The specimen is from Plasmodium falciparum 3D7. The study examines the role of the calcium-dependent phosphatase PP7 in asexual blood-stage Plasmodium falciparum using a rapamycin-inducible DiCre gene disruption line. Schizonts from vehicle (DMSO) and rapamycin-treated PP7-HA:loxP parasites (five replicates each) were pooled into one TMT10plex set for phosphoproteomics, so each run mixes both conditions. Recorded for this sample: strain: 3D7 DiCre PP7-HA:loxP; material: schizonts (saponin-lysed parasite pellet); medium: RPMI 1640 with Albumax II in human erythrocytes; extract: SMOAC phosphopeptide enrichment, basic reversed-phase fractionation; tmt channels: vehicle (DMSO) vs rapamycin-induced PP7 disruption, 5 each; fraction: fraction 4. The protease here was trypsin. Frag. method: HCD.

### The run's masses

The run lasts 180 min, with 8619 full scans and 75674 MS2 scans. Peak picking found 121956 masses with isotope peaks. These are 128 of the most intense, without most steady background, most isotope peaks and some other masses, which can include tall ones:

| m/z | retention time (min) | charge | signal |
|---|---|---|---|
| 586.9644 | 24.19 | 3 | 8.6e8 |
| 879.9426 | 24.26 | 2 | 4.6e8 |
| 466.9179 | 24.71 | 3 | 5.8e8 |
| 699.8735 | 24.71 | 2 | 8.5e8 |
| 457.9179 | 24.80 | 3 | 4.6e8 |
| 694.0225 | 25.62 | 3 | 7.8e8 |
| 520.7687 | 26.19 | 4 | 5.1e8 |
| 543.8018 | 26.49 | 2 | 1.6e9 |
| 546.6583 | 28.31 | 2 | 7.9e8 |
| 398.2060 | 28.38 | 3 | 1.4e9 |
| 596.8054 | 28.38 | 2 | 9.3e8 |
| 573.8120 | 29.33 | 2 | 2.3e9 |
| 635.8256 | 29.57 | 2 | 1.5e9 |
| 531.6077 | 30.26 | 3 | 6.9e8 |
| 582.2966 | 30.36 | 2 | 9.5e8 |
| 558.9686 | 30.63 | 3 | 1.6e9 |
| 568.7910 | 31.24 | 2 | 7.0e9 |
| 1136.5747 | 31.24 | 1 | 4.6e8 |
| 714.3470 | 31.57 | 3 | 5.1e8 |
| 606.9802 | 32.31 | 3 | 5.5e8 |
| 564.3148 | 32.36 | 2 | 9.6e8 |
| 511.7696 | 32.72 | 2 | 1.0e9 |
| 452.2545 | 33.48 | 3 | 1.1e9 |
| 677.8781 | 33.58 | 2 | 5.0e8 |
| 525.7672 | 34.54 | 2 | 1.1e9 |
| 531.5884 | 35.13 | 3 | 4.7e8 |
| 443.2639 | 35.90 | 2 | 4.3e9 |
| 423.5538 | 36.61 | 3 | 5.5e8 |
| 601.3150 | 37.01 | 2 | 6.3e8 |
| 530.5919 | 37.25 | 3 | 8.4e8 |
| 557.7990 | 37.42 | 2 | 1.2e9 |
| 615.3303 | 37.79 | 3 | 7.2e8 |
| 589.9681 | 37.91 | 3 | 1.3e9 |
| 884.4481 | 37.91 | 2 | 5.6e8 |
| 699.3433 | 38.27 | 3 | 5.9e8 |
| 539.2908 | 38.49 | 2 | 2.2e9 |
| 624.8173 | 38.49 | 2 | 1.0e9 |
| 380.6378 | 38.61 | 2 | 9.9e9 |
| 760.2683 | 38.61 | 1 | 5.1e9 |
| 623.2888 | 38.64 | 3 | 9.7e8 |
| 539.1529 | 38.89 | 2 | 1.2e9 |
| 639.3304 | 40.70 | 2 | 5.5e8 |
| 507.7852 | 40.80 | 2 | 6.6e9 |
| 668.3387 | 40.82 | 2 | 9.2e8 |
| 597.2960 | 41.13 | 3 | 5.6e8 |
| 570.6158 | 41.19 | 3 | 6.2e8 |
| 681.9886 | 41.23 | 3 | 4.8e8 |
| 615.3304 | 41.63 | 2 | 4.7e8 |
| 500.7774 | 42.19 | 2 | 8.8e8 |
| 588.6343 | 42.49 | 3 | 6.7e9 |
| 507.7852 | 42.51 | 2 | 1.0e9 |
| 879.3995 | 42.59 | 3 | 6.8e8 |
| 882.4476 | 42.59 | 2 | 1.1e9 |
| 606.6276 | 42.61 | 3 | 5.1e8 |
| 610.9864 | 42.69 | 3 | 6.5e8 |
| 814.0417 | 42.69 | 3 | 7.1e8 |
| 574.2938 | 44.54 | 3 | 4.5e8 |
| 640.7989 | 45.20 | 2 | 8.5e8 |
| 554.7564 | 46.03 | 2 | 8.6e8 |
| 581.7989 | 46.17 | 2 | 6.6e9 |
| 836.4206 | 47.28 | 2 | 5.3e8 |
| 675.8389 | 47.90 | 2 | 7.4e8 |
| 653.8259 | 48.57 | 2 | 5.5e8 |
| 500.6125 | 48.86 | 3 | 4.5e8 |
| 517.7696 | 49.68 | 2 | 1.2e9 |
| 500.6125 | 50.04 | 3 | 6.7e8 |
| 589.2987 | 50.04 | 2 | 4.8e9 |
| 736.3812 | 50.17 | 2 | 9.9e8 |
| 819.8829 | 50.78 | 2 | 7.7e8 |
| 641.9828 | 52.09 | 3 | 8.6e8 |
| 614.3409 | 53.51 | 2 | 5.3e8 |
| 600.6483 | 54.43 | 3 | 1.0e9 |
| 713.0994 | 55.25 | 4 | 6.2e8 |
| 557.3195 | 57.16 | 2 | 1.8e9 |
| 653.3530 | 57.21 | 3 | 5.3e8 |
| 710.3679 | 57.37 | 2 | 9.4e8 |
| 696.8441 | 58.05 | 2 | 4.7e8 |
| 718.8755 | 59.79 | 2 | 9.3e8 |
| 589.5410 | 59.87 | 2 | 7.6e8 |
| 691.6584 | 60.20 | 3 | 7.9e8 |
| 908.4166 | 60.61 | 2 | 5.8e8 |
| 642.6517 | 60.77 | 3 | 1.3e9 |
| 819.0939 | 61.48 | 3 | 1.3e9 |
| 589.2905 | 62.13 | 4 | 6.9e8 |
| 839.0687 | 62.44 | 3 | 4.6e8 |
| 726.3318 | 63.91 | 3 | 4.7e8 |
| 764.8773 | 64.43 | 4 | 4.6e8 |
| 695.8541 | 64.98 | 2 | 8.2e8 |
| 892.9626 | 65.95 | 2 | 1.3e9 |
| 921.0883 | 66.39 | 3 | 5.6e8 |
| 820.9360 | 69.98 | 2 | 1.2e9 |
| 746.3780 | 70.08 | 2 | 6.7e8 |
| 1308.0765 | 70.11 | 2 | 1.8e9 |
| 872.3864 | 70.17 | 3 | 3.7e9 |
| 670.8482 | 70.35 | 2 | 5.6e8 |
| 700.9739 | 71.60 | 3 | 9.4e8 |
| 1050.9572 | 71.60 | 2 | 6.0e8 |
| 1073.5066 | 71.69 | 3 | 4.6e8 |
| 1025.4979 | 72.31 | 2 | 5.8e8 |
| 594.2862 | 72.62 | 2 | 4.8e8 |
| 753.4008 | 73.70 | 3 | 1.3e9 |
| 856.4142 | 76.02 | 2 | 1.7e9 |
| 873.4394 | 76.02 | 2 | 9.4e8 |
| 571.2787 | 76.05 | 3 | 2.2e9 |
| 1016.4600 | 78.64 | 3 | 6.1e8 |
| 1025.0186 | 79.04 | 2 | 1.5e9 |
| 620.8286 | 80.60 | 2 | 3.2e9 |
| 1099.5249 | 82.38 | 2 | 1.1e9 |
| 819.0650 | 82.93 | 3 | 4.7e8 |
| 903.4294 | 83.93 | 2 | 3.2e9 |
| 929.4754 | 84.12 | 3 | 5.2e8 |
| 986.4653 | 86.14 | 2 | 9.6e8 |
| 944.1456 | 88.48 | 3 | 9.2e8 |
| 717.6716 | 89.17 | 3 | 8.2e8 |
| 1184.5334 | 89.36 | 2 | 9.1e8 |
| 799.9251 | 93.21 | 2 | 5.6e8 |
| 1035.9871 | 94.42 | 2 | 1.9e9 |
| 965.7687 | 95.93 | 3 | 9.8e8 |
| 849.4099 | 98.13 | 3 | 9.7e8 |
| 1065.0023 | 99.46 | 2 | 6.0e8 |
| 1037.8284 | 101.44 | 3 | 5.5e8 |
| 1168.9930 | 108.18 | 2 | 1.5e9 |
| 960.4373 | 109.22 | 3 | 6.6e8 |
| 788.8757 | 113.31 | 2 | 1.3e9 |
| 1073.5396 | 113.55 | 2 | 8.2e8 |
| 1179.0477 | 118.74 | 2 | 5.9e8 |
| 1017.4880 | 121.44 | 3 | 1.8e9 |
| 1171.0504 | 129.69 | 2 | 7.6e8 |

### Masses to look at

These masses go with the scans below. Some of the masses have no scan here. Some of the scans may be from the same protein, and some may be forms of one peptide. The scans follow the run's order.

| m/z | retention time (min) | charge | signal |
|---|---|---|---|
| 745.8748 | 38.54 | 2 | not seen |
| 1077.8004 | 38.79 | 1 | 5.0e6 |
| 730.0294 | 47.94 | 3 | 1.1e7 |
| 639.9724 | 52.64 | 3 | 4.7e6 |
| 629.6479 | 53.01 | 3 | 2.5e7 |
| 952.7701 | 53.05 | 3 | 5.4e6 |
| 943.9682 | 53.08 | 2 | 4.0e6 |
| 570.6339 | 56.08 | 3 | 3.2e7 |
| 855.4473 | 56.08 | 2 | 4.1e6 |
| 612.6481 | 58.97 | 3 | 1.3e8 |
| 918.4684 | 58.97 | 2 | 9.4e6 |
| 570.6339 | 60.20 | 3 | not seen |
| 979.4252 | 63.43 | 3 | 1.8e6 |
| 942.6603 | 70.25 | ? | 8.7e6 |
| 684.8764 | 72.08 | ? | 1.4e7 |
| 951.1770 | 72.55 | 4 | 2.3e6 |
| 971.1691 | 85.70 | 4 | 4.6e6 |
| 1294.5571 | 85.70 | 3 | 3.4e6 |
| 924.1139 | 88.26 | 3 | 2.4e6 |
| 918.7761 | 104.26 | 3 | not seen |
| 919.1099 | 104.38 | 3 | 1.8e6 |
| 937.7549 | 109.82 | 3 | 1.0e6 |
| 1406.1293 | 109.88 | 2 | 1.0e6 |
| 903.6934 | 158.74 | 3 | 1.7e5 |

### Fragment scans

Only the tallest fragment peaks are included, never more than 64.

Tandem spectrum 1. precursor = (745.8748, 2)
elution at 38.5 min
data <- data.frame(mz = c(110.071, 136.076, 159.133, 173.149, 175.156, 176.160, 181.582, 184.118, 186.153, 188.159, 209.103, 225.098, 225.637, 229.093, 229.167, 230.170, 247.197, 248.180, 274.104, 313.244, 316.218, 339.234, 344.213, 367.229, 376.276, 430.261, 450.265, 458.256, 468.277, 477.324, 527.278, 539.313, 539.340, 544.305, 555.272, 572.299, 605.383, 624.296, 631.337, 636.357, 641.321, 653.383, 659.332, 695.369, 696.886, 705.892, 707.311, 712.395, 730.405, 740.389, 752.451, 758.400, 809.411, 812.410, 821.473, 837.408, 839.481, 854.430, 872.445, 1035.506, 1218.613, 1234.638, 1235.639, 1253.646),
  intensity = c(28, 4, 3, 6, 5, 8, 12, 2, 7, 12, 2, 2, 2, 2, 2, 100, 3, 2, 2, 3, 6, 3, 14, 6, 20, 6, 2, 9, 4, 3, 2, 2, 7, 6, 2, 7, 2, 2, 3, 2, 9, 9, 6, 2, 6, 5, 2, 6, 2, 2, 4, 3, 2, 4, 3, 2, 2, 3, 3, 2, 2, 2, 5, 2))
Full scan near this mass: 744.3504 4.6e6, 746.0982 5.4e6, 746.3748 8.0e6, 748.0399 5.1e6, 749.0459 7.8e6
Marked peaks:
376.28 y1
539.34 y2
653.38 y3
752.45 y4
344.21 b1
458.26 b2
572.30 b3
636.36 y3-NH3
821.47 y5-H3PO4
555.27 b3-NH3
641.32 b4-H3PO4
740.39 b5-H3PO4
854.43 b6-H3PO4
316.22 a1
430.26 a2
544.31 a3
696.89 precursor-H3PO4(2+)
136.08 Y immonium
230.17 tag ion
Proposed peptides:
1) [TMT6plex]-NNNS[Phospho]VNYK[TMT6plex] 0.99

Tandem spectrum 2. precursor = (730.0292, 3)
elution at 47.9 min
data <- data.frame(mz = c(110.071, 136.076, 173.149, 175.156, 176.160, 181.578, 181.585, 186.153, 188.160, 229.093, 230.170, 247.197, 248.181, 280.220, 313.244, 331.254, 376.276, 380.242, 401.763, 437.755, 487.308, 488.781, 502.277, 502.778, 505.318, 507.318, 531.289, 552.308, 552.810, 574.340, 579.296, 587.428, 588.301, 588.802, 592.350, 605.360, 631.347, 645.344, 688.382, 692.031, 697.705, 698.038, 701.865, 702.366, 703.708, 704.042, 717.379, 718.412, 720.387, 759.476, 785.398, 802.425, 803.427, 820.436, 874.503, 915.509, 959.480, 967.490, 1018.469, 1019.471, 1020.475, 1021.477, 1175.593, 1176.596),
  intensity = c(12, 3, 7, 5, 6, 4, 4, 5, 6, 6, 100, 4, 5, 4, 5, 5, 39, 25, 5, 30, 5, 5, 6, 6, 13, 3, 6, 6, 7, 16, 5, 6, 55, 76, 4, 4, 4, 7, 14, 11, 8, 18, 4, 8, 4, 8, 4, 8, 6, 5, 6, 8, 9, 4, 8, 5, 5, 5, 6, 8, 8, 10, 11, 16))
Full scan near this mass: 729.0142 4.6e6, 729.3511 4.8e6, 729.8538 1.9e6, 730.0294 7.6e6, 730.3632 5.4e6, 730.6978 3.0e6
Marked peaks:
376.28 y1
505.32 y2
587.43 b1
759.48 b3
380.24 b3(2+)
874.50 b4
437.76 b4(2+)
502.28 b5(2+)
1175.59 b7
588.30 b7(2+)
701.87 b9(2+)
487.31 y2-H2O
574.34 y3-H3PO4
688.38 y4-H3PO4
802.43 y5-H3PO4
915.51 y6-H3PO4
579.30 b7-H2O(2+)
230.17 tag ion
502.78 b5(2+) 13C
588.80 b7(2+) 13C
1176.60 b7 13C
Proposed peptides:
1) [TMT6plex]-K[TMT6plex]GDDEGDINNS[Phospho]EK[TMT6plex] 0.99

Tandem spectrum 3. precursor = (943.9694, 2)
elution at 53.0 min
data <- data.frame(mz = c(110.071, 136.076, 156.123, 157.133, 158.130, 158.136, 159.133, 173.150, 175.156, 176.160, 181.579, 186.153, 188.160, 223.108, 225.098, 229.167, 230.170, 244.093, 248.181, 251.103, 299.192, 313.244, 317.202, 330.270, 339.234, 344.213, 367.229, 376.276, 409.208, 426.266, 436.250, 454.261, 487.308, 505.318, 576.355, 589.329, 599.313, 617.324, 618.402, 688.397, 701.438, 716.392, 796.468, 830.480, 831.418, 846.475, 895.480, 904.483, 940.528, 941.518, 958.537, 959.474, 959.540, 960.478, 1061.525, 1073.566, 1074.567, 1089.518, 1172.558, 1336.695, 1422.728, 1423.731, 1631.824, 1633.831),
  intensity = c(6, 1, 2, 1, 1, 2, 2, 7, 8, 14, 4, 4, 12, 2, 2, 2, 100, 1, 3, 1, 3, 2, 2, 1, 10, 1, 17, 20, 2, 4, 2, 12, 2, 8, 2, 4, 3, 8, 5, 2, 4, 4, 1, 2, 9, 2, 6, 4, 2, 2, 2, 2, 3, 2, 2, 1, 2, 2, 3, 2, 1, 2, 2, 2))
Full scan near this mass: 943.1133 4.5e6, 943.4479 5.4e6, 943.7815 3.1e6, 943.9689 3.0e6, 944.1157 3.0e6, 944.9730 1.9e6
Marked peaks:
376.28 y1
505.32 y2
618.40 y3
367.23 b1
454.26 b2
617.32 b3
716.39 b4
831.42 b5
959.47 b6
487.31 y2-H2O
701.44 y4-H3PO4
830.48 y5-H3PO4
958.54 y6-H3PO4
1073.57 y7-H3PO4
1422.73 y10-H3PO4
436.25 b2-H2O
599.31 b3-H2O
339.23 a1
426.27 a2
589.33 a3
688.40 a4
110.07 H immonium
136.08 Y immonium
230.17 tag ion
960.48 b6 13C
1423.73 y10-H3PO4 13C
Proposed peptides:
1) [TMT6plex]-HSYVDQET[Phospho]LEK[TMT6plex] 0.99

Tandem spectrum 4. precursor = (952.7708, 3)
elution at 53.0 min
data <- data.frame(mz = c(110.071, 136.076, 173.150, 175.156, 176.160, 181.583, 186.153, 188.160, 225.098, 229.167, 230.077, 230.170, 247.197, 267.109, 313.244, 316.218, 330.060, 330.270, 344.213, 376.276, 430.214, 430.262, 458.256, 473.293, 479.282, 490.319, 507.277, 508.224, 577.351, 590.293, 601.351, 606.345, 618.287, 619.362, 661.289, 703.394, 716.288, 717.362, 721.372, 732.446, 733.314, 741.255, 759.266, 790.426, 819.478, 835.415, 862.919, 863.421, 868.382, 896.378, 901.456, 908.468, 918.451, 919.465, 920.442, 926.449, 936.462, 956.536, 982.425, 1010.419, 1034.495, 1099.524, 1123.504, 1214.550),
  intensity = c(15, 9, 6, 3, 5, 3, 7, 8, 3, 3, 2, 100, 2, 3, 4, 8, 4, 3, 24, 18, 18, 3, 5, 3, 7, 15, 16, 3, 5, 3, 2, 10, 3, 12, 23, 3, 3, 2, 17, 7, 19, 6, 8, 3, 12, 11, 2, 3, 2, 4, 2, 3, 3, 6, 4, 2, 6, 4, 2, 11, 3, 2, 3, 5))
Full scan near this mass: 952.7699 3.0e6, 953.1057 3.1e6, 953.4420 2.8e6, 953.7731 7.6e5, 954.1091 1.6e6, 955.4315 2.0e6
Marked peaks:
376.28 y1
490.32 y2
577.35 y3
344.21 b1
458.26 b2
618.29 b3
733.31 b4
896.38 b5
1010.42 b6
1123.50 b7
862.92 b10(2+)
920.44 b11(2+)
473.29 y2-NH3
703.39 y5-H3PO4
790.43 y6-H3PO4
919.47 y7-H3PO4
1034.50 y8-H3PO4
716.29 b4-NH3
316.22 a1
430.26 a2
590.29 a3
868.38 a5
982.43 a6
717.36 int. K[TMT6plex]EDD
136.08 Y immonium
230.17 tag ion
863.42 b10(2+) 13C
Proposed peptides:
1) [TMT6plex]-NNC[Carbamidomethyl]DYNIK[TMT6plex]EDDESGS[Phospho]SNK[TMT6plex] 0.55
2) [TMT6plex]-NNC[Carbamidomethyl]DYNIK[TMT6plex]EDDES[Phospho]GSSNK[TMT6plex] 0.40
The doubt is over which residue is modified.

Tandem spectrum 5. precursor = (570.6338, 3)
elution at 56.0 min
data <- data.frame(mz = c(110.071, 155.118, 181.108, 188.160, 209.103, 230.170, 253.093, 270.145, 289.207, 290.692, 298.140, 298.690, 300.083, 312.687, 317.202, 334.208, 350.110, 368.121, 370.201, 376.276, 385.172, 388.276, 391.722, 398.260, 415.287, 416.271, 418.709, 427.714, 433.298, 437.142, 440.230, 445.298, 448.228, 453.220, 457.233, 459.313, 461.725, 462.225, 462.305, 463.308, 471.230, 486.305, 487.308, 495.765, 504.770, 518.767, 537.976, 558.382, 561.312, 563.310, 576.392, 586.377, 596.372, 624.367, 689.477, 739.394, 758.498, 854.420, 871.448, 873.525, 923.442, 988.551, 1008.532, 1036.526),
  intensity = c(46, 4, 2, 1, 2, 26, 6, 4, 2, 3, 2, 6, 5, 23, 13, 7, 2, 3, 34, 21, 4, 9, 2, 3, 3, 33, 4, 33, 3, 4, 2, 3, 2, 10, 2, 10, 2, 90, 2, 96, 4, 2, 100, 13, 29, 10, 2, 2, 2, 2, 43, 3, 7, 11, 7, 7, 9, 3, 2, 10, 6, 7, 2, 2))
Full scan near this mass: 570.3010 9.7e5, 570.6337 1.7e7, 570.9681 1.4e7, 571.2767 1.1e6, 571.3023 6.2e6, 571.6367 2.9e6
Marked peaks:
376.28 y1
463.31 y2
576.39 y3
689.48 y4
317.20 b1
416.27 b2
487.31 b3
624.37 b4
312.69 b4(2+)
739.39 b5
370.20 b5(2+)
854.42 b6
427.71 b6(2+)
445.30 y2-H2O
558.38 y3-H2O
758.50 y5-H3PO4
873.53 y6-H3PO4
988.55 y7-H3PO4
563.31 y8-H3PO4(2+)
398.26 b2-H2O
418.71 b6-H2O(2+)
923.44 b7-H3PO4
462.23 b7-H3PO4(2+)
1036.53 b8-H3PO4
518.77 b8-H3PO4(2+)
289.21 a1
388.28 a2
459.31 a3
596.37 a4
537.98 precursor-H3PO4(3+)
181.11 int. AH-CO
209.10 int. AH
253.09 int. HD
368.12 int. HDD
110.07 H immonium
230.17 tag ion
Proposed peptides:
1) [TMT6plex]-SVAHDDS[Phospho]LISK[TMT6plex] 0.99

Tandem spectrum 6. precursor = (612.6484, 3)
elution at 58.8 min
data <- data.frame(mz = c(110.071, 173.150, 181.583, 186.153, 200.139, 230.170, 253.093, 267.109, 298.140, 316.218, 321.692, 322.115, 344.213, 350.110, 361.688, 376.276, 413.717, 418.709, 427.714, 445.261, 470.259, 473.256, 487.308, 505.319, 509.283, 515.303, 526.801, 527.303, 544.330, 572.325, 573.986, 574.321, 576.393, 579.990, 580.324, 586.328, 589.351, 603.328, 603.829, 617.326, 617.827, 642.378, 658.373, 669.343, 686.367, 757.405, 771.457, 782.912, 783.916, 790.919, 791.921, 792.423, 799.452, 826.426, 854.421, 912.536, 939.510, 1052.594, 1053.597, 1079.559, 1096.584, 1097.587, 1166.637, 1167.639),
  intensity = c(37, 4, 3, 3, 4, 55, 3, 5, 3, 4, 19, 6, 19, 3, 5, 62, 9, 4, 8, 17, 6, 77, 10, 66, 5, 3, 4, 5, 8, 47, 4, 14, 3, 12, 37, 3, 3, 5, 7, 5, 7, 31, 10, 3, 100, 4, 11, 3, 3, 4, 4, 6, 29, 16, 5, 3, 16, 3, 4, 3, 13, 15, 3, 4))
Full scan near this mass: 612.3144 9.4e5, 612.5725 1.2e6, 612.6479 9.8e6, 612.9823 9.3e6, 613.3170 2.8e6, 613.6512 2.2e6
Marked peaks:
376.28 y1
505.32 y2
642.38 y3
321.69 y3(2+)
757.41 y4
344.21 b1
473.26 b2
572.33 b3
686.37 b4
799.45 b5
912.54 b6
487.31 y2-H2O
826.43 y5-H3PO4
413.72 y5-H3PO4(2+)
939.51 y6-H3PO4
470.26 y6-H3PO4(2+)
1052.59 y7-H3PO4
526.80 y7-H3PO4(2+)
1166.64 y8-H3PO4
669.34 b4-NH3
1096.58 b8-H3PO4
617.33 b9-H3PO4(2+)
316.22 a1
445.26 a2
544.33 a3
658.37 a4
771.46 a5
579.99 precursor-H3PO4(3+)
253.09 int. DH
267.11 int. HE
110.07 H immonium
230.17 tag ion
527.30 y7-H3PO4(2+) 13C
617.83 b9-H3PO4(2+) 13C
1053.60 y7-H3PO4 13C
1097.59 b8-H3PO4 13C
1167.64 y8-H3PO4 13C
Proposed peptides:
1) [TMT6plex]-NEVNLIS[Phospho]DHEK[TMT6plex] 0.99

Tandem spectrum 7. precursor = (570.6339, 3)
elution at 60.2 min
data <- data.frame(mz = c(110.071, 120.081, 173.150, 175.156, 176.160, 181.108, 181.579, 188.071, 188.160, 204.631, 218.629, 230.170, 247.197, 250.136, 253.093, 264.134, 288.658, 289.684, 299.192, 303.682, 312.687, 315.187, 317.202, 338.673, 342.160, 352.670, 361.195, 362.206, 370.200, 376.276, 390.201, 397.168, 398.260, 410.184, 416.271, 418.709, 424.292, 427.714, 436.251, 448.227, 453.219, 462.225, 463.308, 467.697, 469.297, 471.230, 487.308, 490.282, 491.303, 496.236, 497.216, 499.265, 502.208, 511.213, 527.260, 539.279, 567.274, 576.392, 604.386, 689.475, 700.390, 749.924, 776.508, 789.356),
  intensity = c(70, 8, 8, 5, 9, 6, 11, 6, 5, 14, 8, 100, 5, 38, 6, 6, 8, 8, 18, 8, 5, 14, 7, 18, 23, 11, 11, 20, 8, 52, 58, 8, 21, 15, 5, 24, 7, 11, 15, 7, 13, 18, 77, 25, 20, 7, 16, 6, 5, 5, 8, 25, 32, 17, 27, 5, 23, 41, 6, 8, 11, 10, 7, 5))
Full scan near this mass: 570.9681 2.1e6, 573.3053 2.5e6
The same precursor as scan 5, but 4 min later. A modification may sit on another residue here, which would move the fragments between the two sites. Shared peaks include that scan's y1, y2, y3 and y4.
Marked peaks:
376.28 y1
463.31 y2
576.39 y3
689.48 y4
776.51 y5
397.17 b1
496.24 b2
567.27 b3
352.67 b4(2+)
410.18 b5(2+)
467.70 b6(2+)
511.21 b7(2+)
398.26 b2-H3PO4
469.30 b3-H3PO4
303.68 b4-H3PO4(2+)
361.20 b5-H3PO4(2+)
418.71 b6-H3PO4(2+)
462.23 b7-H3PO4(2+)
502.21 b7-H2O(2+)
539.28 a3
253.09 int. HD
110.07 H immonium
230.17 tag ion
Proposed peptides:
1) [TMT6plex]-S[Phospho]VAHDDSLISK[TMT6plex] 0.99

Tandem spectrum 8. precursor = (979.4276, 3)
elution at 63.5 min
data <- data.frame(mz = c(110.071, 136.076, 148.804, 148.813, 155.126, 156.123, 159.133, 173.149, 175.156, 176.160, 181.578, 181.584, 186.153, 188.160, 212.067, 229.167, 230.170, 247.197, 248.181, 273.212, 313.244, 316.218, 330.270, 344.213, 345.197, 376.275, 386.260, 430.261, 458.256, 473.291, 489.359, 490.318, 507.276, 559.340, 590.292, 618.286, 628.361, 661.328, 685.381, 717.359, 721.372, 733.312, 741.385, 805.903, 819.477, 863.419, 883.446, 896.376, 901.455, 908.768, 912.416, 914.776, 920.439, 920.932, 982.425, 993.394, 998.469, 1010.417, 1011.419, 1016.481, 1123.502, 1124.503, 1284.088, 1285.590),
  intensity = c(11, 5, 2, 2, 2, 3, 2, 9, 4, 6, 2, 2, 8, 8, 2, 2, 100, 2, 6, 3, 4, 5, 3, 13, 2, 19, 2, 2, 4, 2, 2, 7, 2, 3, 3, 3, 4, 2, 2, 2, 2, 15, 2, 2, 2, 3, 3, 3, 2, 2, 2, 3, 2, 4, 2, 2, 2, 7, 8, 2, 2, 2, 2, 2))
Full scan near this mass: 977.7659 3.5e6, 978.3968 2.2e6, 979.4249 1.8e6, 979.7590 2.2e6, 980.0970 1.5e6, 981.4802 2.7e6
Marked peaks:
376.28 y1
490.32 y2
344.21 b1
458.26 b2
618.29 b3
733.31 b4
896.38 b5
1010.42 b6
1123.50 b7
920.44 b11(2+)
473.29 y2-NH3
559.34 y3-H3PO4
993.39 b6-NH3
316.22 a1
430.26 a2
590.29 a3
982.43 a6
717.36 int. K[TMT6plex]EDD
136.08 Y immonium
230.17 tag ion
1011.42 b6 13C
1124.50 b7 13C
Proposed peptides:
1) [TMT6plex]-NNC[Carbamidomethyl]DYNIK[TMT6plex]EDDES[Phospho]GSS[Phospho]NK[TMT6plex] 0.45
2) [TMT6plex]-NNC[Carbamidomethyl]DYNIK[TMT6plex]EDDESGS[Phospho]S[Phospho]NK[TMT6plex] 0.35
3) [TMT6plex]-NNC[Carbamidomethyl]DYNIK[TMT6plex]EDDES[Phospho]GS[Phospho]SNK[TMT6plex] 0.20
The doubt is over which residue is modified.

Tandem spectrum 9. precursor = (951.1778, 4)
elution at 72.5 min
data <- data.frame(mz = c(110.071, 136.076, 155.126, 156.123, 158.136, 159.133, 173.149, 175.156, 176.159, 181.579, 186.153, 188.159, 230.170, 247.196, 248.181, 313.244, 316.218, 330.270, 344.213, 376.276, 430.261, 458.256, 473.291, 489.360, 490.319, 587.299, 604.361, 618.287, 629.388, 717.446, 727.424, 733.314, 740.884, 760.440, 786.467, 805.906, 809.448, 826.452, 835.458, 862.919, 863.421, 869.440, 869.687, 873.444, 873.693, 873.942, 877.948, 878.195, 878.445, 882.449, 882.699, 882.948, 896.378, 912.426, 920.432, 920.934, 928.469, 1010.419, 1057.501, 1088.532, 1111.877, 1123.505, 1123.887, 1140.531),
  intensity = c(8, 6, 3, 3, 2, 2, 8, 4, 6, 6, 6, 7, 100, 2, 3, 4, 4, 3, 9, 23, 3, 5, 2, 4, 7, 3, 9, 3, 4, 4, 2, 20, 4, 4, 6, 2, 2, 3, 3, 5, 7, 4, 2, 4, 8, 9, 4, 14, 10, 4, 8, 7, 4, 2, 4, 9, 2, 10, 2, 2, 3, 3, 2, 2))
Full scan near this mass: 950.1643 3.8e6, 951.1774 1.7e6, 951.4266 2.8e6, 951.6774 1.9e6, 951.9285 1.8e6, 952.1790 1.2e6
Marked peaks:
376.28 y1
490.32 y2
604.36 y3
717.45 y4
344.21 b1
458.26 b2
618.29 b3
733.31 b4
896.38 b5
1010.42 b6
1123.51 b7
740.88 b8(2+)
862.92 b10(2+)
920.43 b11(2+)
473.29 y2-NH3
786.47 y5-H3PO4
629.39 y7-H3PO4(2+)
316.22 a1
430.26 a2
136.08 Y immonium
230.17 tag ion
863.42 b10(2+) 13C
920.93 b11(2+) 13C
Proposed peptides:
1) [TMT6plex]-NNC[Carbamidomethyl]DYNIK[TMT6plex]EDDES[Phospho]GSS[Phospho]NK[TMT6plex]S[Phospho]INNK[TMT6plex] 0.40
2) [TMT6plex]-NNC[Carbamidomethyl]DYNIK[TMT6plex]EDDESGS[Phospho]S[Phospho]NK[TMT6plex]S[Phospho]INNK[TMT6plex] 0.35
3) [TMT6plex]-NNC[Carbamidomethyl]DYNIK[TMT6plex]EDDES[Phospho]GS[Phospho]SNK[TMT6plex]S[Phospho]INNK[TMT6plex] 0.25
The doubt is over which residue is modified.

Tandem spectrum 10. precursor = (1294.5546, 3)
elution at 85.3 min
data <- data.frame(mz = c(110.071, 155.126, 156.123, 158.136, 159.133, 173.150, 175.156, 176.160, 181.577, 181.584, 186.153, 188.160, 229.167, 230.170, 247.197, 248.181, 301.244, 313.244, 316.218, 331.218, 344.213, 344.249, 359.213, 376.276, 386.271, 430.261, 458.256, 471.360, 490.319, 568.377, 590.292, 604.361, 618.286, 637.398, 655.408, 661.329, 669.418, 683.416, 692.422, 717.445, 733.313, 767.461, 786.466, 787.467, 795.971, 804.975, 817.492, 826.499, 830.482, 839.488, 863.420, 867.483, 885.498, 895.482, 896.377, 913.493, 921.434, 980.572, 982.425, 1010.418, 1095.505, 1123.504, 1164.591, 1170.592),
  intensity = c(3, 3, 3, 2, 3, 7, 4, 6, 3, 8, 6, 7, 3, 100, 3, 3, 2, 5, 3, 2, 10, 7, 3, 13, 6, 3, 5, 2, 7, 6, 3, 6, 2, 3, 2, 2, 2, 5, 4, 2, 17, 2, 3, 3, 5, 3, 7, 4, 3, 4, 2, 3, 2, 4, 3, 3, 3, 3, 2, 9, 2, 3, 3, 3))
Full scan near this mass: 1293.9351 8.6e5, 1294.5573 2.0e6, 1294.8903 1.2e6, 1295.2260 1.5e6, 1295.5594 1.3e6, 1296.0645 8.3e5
Marked peaks:
376.28 y1
490.32 y2
604.36 y3
717.45 y4
344.21 b1
458.26 b2
618.29 b3
733.31 b4
896.38 b5
1010.42 b6
1123.50 b7
786.47 y5-H3PO4
316.22 a1
430.26 a2
590.29 a3
982.43 a6
1095.51 a7
230.17 tag ion
Proposed peptides:
1) [TMT6plex]-NNC[Carbamidomethyl]DYNIK[TMT6plex]EDDES[Phospho]GS[Phospho]S[Phospho]NK[TMT6plex]S[Phospho]INNK[TMT6plex] 0.85

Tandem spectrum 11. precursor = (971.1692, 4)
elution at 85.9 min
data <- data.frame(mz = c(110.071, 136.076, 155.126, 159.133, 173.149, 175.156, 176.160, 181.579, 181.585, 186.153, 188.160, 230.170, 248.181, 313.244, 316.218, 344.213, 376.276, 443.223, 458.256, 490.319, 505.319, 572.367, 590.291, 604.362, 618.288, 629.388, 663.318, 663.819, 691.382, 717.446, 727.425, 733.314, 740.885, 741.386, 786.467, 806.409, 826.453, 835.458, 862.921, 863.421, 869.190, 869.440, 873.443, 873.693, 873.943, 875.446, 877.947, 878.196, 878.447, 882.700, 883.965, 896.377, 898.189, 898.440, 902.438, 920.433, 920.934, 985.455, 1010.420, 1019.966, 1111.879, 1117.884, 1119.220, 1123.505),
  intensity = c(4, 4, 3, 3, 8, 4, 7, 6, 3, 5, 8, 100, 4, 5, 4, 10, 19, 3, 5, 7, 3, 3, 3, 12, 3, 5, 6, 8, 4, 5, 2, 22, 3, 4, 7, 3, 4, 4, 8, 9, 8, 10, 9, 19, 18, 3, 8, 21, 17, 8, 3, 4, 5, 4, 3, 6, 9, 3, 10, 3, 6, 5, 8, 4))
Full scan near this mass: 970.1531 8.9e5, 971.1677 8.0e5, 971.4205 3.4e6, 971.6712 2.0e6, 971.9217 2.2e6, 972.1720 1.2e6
The same neutral mass as scan 10, at another charge. The peaks in common include that scan's b4, b5, b6, b7, y1, y2, y3 and y4.
Marked peaks:
376.28 y1
490.32 y2
604.36 y3
717.45 y4
344.21 b1
458.26 b2
618.29 b3
733.31 b4
896.38 b5
1010.42 b6
1123.51 b7
740.89 b8(2+)
862.92 b10(2+)
920.43 b11(2+)
786.47 y5-H3PO4
572.37 y6-H3PO4(2+)
629.39 y7-H3PO4(2+)
316.22 a1
590.29 a3
136.08 Y immonium
230.17 tag ion
741.39 b8(2+) 13C
863.42 b10(2+) 13C
920.93 b11(2+) 13C
Proposed peptides:
1) [TMT6plex]-NNC[Carbamidomethyl]DYNIK[TMT6plex]EDDES[Phospho]GS[Phospho]S[Phospho]NK[TMT6plex]S[Phospho]INNK[TMT6plex] 0.95

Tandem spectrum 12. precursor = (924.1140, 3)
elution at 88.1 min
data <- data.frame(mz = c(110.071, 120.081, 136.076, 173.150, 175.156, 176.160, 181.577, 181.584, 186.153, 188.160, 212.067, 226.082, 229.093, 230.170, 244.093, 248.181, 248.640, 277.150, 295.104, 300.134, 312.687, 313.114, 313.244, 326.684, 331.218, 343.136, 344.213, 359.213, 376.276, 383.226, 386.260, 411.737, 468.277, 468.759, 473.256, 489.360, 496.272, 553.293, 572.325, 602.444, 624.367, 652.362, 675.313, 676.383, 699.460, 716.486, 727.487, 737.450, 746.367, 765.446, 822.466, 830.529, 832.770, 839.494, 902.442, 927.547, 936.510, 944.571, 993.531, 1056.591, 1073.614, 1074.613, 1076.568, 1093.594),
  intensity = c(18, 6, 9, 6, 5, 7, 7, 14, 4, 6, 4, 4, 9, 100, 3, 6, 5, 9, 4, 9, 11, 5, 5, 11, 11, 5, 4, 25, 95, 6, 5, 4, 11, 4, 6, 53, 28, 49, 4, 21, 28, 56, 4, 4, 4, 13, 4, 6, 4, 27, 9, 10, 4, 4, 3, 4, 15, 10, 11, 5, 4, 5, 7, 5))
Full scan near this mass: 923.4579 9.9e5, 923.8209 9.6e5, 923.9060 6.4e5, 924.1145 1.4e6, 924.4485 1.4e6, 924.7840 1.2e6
Marked peaks:
376.28 y1
489.36 y2
602.44 y3
716.49 y4
830.53 y5
944.57 y6
1073.61 y7
359.21 b1
496.27 b2
248.64 b2(2+)
553.29 b3
277.15 b3(2+)
652.36 b4
326.68 b4(2+)
765.45 b5
383.23 b5(2+)
822.47 b6
411.74 b6(2+)
936.51 b7
468.76 b7(2+)
993.53 b8
699.46 y4-NH3
927.55 y6-NH3
1056.59 y7-NH3
1076.57 b9-CH4SO
331.22 a1
468.28 a2
624.37 a4
737.45 a5
226.08 int. NE-H2O
229.09 int. NN
244.09 int. NE
343.14 int. NNN
110.07 H immonium
120.08 F immonium
230.17 tag ion
1074.61 y7 13C
Proposed peptides:
1) [TMT6plex]-EHGVLGNGM[Oxidation]NES[Phospho]FENNNLIK[TMT6plex] 0.99

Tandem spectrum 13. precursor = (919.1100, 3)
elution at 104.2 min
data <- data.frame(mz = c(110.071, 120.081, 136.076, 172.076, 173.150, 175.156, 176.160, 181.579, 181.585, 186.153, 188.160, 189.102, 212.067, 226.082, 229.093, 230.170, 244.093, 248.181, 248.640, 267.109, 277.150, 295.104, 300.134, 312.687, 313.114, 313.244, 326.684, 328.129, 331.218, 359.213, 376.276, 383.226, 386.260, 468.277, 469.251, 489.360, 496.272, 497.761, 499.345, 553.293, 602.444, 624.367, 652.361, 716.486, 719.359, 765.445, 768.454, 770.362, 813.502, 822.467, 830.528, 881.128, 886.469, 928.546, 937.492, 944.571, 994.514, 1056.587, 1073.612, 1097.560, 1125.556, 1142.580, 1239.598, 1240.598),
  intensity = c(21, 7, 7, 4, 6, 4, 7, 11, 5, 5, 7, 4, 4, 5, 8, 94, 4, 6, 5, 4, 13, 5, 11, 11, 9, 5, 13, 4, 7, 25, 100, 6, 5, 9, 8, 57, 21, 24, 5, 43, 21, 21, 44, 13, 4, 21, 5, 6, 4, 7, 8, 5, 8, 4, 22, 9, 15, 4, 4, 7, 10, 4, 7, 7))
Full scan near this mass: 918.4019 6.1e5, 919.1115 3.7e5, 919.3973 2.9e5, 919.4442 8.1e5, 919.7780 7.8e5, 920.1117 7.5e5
Compared with scan 12, this peptide measures about 15.01 Da lighter. Shared peaks include scan 12's b6, y1, y2, y3, y4, y5, y6 and y7.
Marked peaks:
376.28 y1
489.36 y2
602.44 y3
716.49 y4
830.53 y5
944.57 y6
1073.61 y7
359.21 b1
496.27 b2
248.64 b2(2+)
553.29 b3
277.15 b3(2+)
652.36 b4
326.68 b4(2+)
765.45 b5
383.23 b5(2+)
822.47 b6
937.49 b7
469.25 b7(2+)
994.51 b8
497.76 b8(2+)
1125.56 b9
1239.60 b10
813.50 y5-NH3
1056.59 y7-NH3
331.22 a1
468.28 a2
624.37 a4
1097.56 a9
226.08 int. NE-H2O
229.09 int. NN
244.09 int. NE
110.07 H immonium
120.08 F immonium
230.17 tag ion
1240.60 b10 13C
Proposed peptides:
1) [TMT6plex]-EHGVLGN[Deamidated]GMNES[Phospho]FENNNLIK[TMT6plex] 0.90

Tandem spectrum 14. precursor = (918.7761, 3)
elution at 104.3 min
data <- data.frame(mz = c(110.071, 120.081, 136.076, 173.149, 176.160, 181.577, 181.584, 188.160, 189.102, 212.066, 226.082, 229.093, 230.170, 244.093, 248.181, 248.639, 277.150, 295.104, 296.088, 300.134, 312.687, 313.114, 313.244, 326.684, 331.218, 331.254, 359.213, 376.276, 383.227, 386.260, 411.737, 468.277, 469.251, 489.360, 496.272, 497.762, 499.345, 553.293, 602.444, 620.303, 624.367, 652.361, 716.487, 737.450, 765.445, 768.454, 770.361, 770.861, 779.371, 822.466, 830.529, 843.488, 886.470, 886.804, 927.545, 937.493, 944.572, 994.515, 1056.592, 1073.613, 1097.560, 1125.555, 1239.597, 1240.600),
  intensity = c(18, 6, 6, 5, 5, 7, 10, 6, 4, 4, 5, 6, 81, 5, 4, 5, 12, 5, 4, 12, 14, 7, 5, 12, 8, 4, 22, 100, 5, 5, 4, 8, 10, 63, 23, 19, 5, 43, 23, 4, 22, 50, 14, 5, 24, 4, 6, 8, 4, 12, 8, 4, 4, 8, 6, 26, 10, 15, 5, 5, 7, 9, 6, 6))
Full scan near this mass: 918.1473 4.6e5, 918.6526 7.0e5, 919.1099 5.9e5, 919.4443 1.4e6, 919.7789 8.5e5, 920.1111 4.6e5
Relative to scan 13, this peptide measures about 1.00 Da lighter. Shared peaks include scan 13's b6, y1, y2, y3, y4, y5, y6 and y7.
Marked peaks:
376.28 y1
489.36 y2
602.44 y3
716.49 y4
830.53 y5
944.57 y6
1073.61 y7
359.21 b1
496.27 b2
248.64 b2(2+)
553.29 b3
277.15 b3(2+)
652.36 b4
326.68 b4(2+)
765.45 b5
383.23 b5(2+)
822.47 b6
411.74 b6(2+)
927.55 y6-NH3
1056.59 y7-NH3
331.22 a1
468.28 a2
624.37 a4
737.45 a5
226.08 int. NE-H2O
229.09 int. NN
244.09 int. NE
110.07 H immonium
120.08 F immonium
230.17 tag ion
Proposed peptides:
1) [TMT6plex]-EHGVLGNGMNES[Phospho]FENNNLIK[TMT6plex] 0.90

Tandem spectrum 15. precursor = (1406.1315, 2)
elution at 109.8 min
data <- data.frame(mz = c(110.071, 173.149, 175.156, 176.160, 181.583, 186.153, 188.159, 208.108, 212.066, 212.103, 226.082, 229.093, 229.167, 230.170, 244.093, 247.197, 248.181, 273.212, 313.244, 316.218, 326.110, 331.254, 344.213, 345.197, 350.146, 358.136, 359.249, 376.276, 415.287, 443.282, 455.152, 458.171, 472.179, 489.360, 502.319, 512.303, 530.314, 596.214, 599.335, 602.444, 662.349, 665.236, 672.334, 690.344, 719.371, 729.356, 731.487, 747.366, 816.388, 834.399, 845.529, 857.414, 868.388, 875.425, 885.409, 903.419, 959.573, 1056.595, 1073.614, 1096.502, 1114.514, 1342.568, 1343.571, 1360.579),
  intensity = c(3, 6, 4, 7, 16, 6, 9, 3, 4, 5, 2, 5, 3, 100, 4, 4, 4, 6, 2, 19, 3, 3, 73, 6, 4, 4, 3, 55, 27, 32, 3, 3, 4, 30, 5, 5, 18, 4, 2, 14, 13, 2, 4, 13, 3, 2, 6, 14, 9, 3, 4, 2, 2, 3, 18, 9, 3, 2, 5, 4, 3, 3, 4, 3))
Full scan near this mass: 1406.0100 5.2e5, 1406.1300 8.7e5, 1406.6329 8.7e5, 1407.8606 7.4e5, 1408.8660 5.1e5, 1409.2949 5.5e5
Marked peaks:
376.28 y1
489.36 y2
602.44 y3
731.49 y4
845.53 y5
959.57 y6
1073.61 y7
857.41 y12(2+)
344.21 b1
443.28 b2
530.31 b3
690.34 b4
747.37 b5
834.40 b6
359.25 y1-NH3
1056.60 y7-NH3
512.30 b3-H2O
672.33 b4-H2O
729.36 b5-H2O
816.39 b6-H2O
903.42 b7-H3PO4
1114.51 b9-H3PO4
1360.58 b11-H3PO4
316.22 a1
415.29 a2
502.32 a3
662.35 a4
719.37 a5
212.10 int. PN
226.08 int. NE-H2O
229.09 int. NN
244.09 int. NE
358.14 int. NNE
458.17 int. PNMD
472.18 int. NNNE
230.17 tag ion
Proposed peptides:
1) [TMT6plex]-NVSC[Carbamidomethyl]GSS[Phospho]PNMDS[Phospho]INNNEIIK[TMT6plex] 0.95

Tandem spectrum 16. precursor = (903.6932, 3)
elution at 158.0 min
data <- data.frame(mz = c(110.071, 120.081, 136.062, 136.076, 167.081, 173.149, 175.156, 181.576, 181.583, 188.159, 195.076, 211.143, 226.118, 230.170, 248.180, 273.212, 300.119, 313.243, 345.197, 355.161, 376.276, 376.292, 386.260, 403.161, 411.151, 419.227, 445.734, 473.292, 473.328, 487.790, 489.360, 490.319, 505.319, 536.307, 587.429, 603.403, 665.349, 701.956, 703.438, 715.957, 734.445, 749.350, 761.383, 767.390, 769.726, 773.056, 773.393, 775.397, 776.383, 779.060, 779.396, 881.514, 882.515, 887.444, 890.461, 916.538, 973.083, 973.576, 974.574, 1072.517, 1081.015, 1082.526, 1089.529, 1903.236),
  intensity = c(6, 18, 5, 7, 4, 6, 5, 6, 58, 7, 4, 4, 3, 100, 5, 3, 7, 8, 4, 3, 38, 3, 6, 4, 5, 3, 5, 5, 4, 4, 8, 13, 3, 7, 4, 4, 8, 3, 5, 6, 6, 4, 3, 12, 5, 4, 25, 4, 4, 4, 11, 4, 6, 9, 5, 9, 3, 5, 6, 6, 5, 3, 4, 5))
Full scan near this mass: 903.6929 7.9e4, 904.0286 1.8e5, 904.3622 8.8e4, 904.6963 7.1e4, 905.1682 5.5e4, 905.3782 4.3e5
Marked peaks:
376.28 y1
489.36 y2
603.40 y3
734.45 y4
881.51 y5
773.39 y10(2+)
419.23 a2
120.08 F immonium
230.17 tag ion
Proposed peptides:
1) [TMT6plex]-GC[Carbamidomethyl]ES[Phospho]S[Phospho]SS[Phospho]RNNS[Phospho]LFMNLK[TMT6plex] 0.25
2) [TMT6plex]-GC[Carbamidomethyl]ES[Phospho]SS[Phospho]S[Phospho]RNNS[Phospho]LFMNLK[TMT6plex] 0.15
3) [TMT6plex]-GC[Carbamidomethyl]ES[Phospho]S[Phospho]S[Phospho]SRNNS[Phospho]LFMNLK[TMT6plex] 0.15
4) [TMT6plex]-GC[Carbamidomethyl]ESS[Phospho]S[Phospho]S[Phospho]RNNS[Phospho]LFMNLK[TMT6plex] 0.10
The doubt is over which residue is modified.

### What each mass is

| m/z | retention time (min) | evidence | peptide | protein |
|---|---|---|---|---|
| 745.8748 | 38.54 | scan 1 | [TMT6plex]-NNNS[Phospho]VNYK[TMT6plex] | HECT-type E3 ubiquitin transferase (C0H4K6) |
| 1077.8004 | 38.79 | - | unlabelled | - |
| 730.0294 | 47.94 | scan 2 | [TMT6plex]-K[TMT6plex]GDDEGDINNS[Phospho]EK[TMT6plex] | HECT-type E3 ubiquitin transferase (C0H4K6) |
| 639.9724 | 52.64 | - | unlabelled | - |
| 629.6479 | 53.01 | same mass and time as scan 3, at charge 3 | [TMT6plex]-HSYVDQET[Phospho]LEK[TMT6plex] | HECT-type E3 ubiquitin transferase (C0H4K6) |
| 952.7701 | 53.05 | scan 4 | [TMT6plex]-NNC[Carbamidomethyl]DYNIK[TMT6plex]EDDESGS[Phospho]SNK[TMT6plex] (site uncertain) | HECT-type E3 ubiquitin transferase (C0H4K6) |
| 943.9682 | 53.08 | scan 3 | [TMT6plex]-HSYVDQET[Phospho]LEK[TMT6plex] | HECT-type E3 ubiquitin transferase (C0H4K6) |
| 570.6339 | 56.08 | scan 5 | [TMT6plex]-SVAHDDS[Phospho]LISK[TMT6plex] | HECT-type E3 ubiquitin transferase (C0H4K6) |
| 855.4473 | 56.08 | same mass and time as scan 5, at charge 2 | [TMT6plex]-SVAHDDS[Phospho]LISK[TMT6plex] | HECT-type E3 ubiquitin transferase (C0H4K6) |
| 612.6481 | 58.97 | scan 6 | [TMT6plex]-NEVNLIS[Phospho]DHEK[TMT6plex] | HECT-type E3 ubiquitin transferase (C0H4K6) |
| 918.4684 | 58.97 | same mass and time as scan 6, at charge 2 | [TMT6plex]-NEVNLIS[Phospho]DHEK[TMT6plex] | HECT-type E3 ubiquitin transferase (C0H4K6) |
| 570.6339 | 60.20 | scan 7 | [TMT6plex]-S[Phospho]VAHDDSLISK[TMT6plex] | HECT-type E3 ubiquitin transferase (C0H4K6) |
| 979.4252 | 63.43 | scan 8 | [TMT6plex]-NNC[Carbamidomethyl]DYNIK[TMT6plex]EDDES[Phospho]GSS[Phospho]NK[TMT6plex] (site uncertain) | HECT-type E3 ubiquitin transferase (C0H4K6) |
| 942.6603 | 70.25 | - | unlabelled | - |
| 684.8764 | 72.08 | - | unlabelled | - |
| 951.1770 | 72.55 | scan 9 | [TMT6plex]-NNC[Carbamidomethyl]DYNIK[TMT6plex]EDDES[Phospho]GSS[Phospho]NK[TMT6plex]S[Phospho]INNK[TMT6plex] (site uncertain) | HECT-type E3 ubiquitin transferase (C0H4K6) |
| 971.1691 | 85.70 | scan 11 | [TMT6plex]-NNC[Carbamidomethyl]DYNIK[TMT6plex]EDDES[Phospho]GS[Phospho]S[Phospho]NK[TMT6plex]S[Phospho]INNK[TMT6plex] | HECT-type E3 ubiquitin transferase (C0H4K6) |
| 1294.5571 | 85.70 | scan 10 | [TMT6plex]-NNC[Carbamidomethyl]DYNIK[TMT6plex]EDDES[Phospho]GS[Phospho]S[Phospho]NK[TMT6plex]S[Phospho]INNK[TMT6plex] | HECT-type E3 ubiquitin transferase (C0H4K6) |
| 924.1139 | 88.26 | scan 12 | [TMT6plex]-EHGVLGNGM[Oxidation]NES[Phospho]FENNNLIK[TMT6plex] | HECT-type E3 ubiquitin transferase (C0H4K6) |
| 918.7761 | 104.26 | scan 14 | [TMT6plex]-EHGVLGNGMNES[Phospho]FENNNLIK[TMT6plex] | HECT-type E3 ubiquitin transferase (C0H4K6) |
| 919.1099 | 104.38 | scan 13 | [TMT6plex]-EHGVLGN[Deamidated]GMNES[Phospho]FENNNLIK[TMT6plex] | HECT-type E3 ubiquitin transferase (C0H4K6) |
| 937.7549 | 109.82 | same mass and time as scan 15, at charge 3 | [TMT6plex]-NVSC[Carbamidomethyl]GSS[Phospho]PNMDS[Phospho]INNNEIIK[TMT6plex] | HECT-type E3 ubiquitin transferase (C0H4K6) |
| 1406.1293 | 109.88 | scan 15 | [TMT6plex]-NVSC[Carbamidomethyl]GSS[Phospho]PNMDS[Phospho]INNNEIIK[TMT6plex] | HECT-type E3 ubiquitin transferase (C0H4K6) |
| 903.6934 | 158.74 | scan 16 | [TMT6plex]-GC[Carbamidomethyl]ES[Phospho]S[Phospho]SS[Phospho]RNNS[Phospho]LFMNLK[TMT6plex] (only a guess) | HECT-type E3 ubiquitin transferase (C0H4K6), if the peptide is right |

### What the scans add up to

- Scans 1, 2, 3, 4, 5, 6, 7, 8, 9, 10, 11, 12, 13, 14 and 15: 9 peptides of HECT-type E3 ubiquitin transferase (PF3D7_0704600, C0H4K6). These scans cover residues 1492-1511, 1518-1540, 1592-1602, 1624-1647, 1859-1869, 2136-2143 and 2257-2276 of its 3893 residues. Scan 16 may belong here too.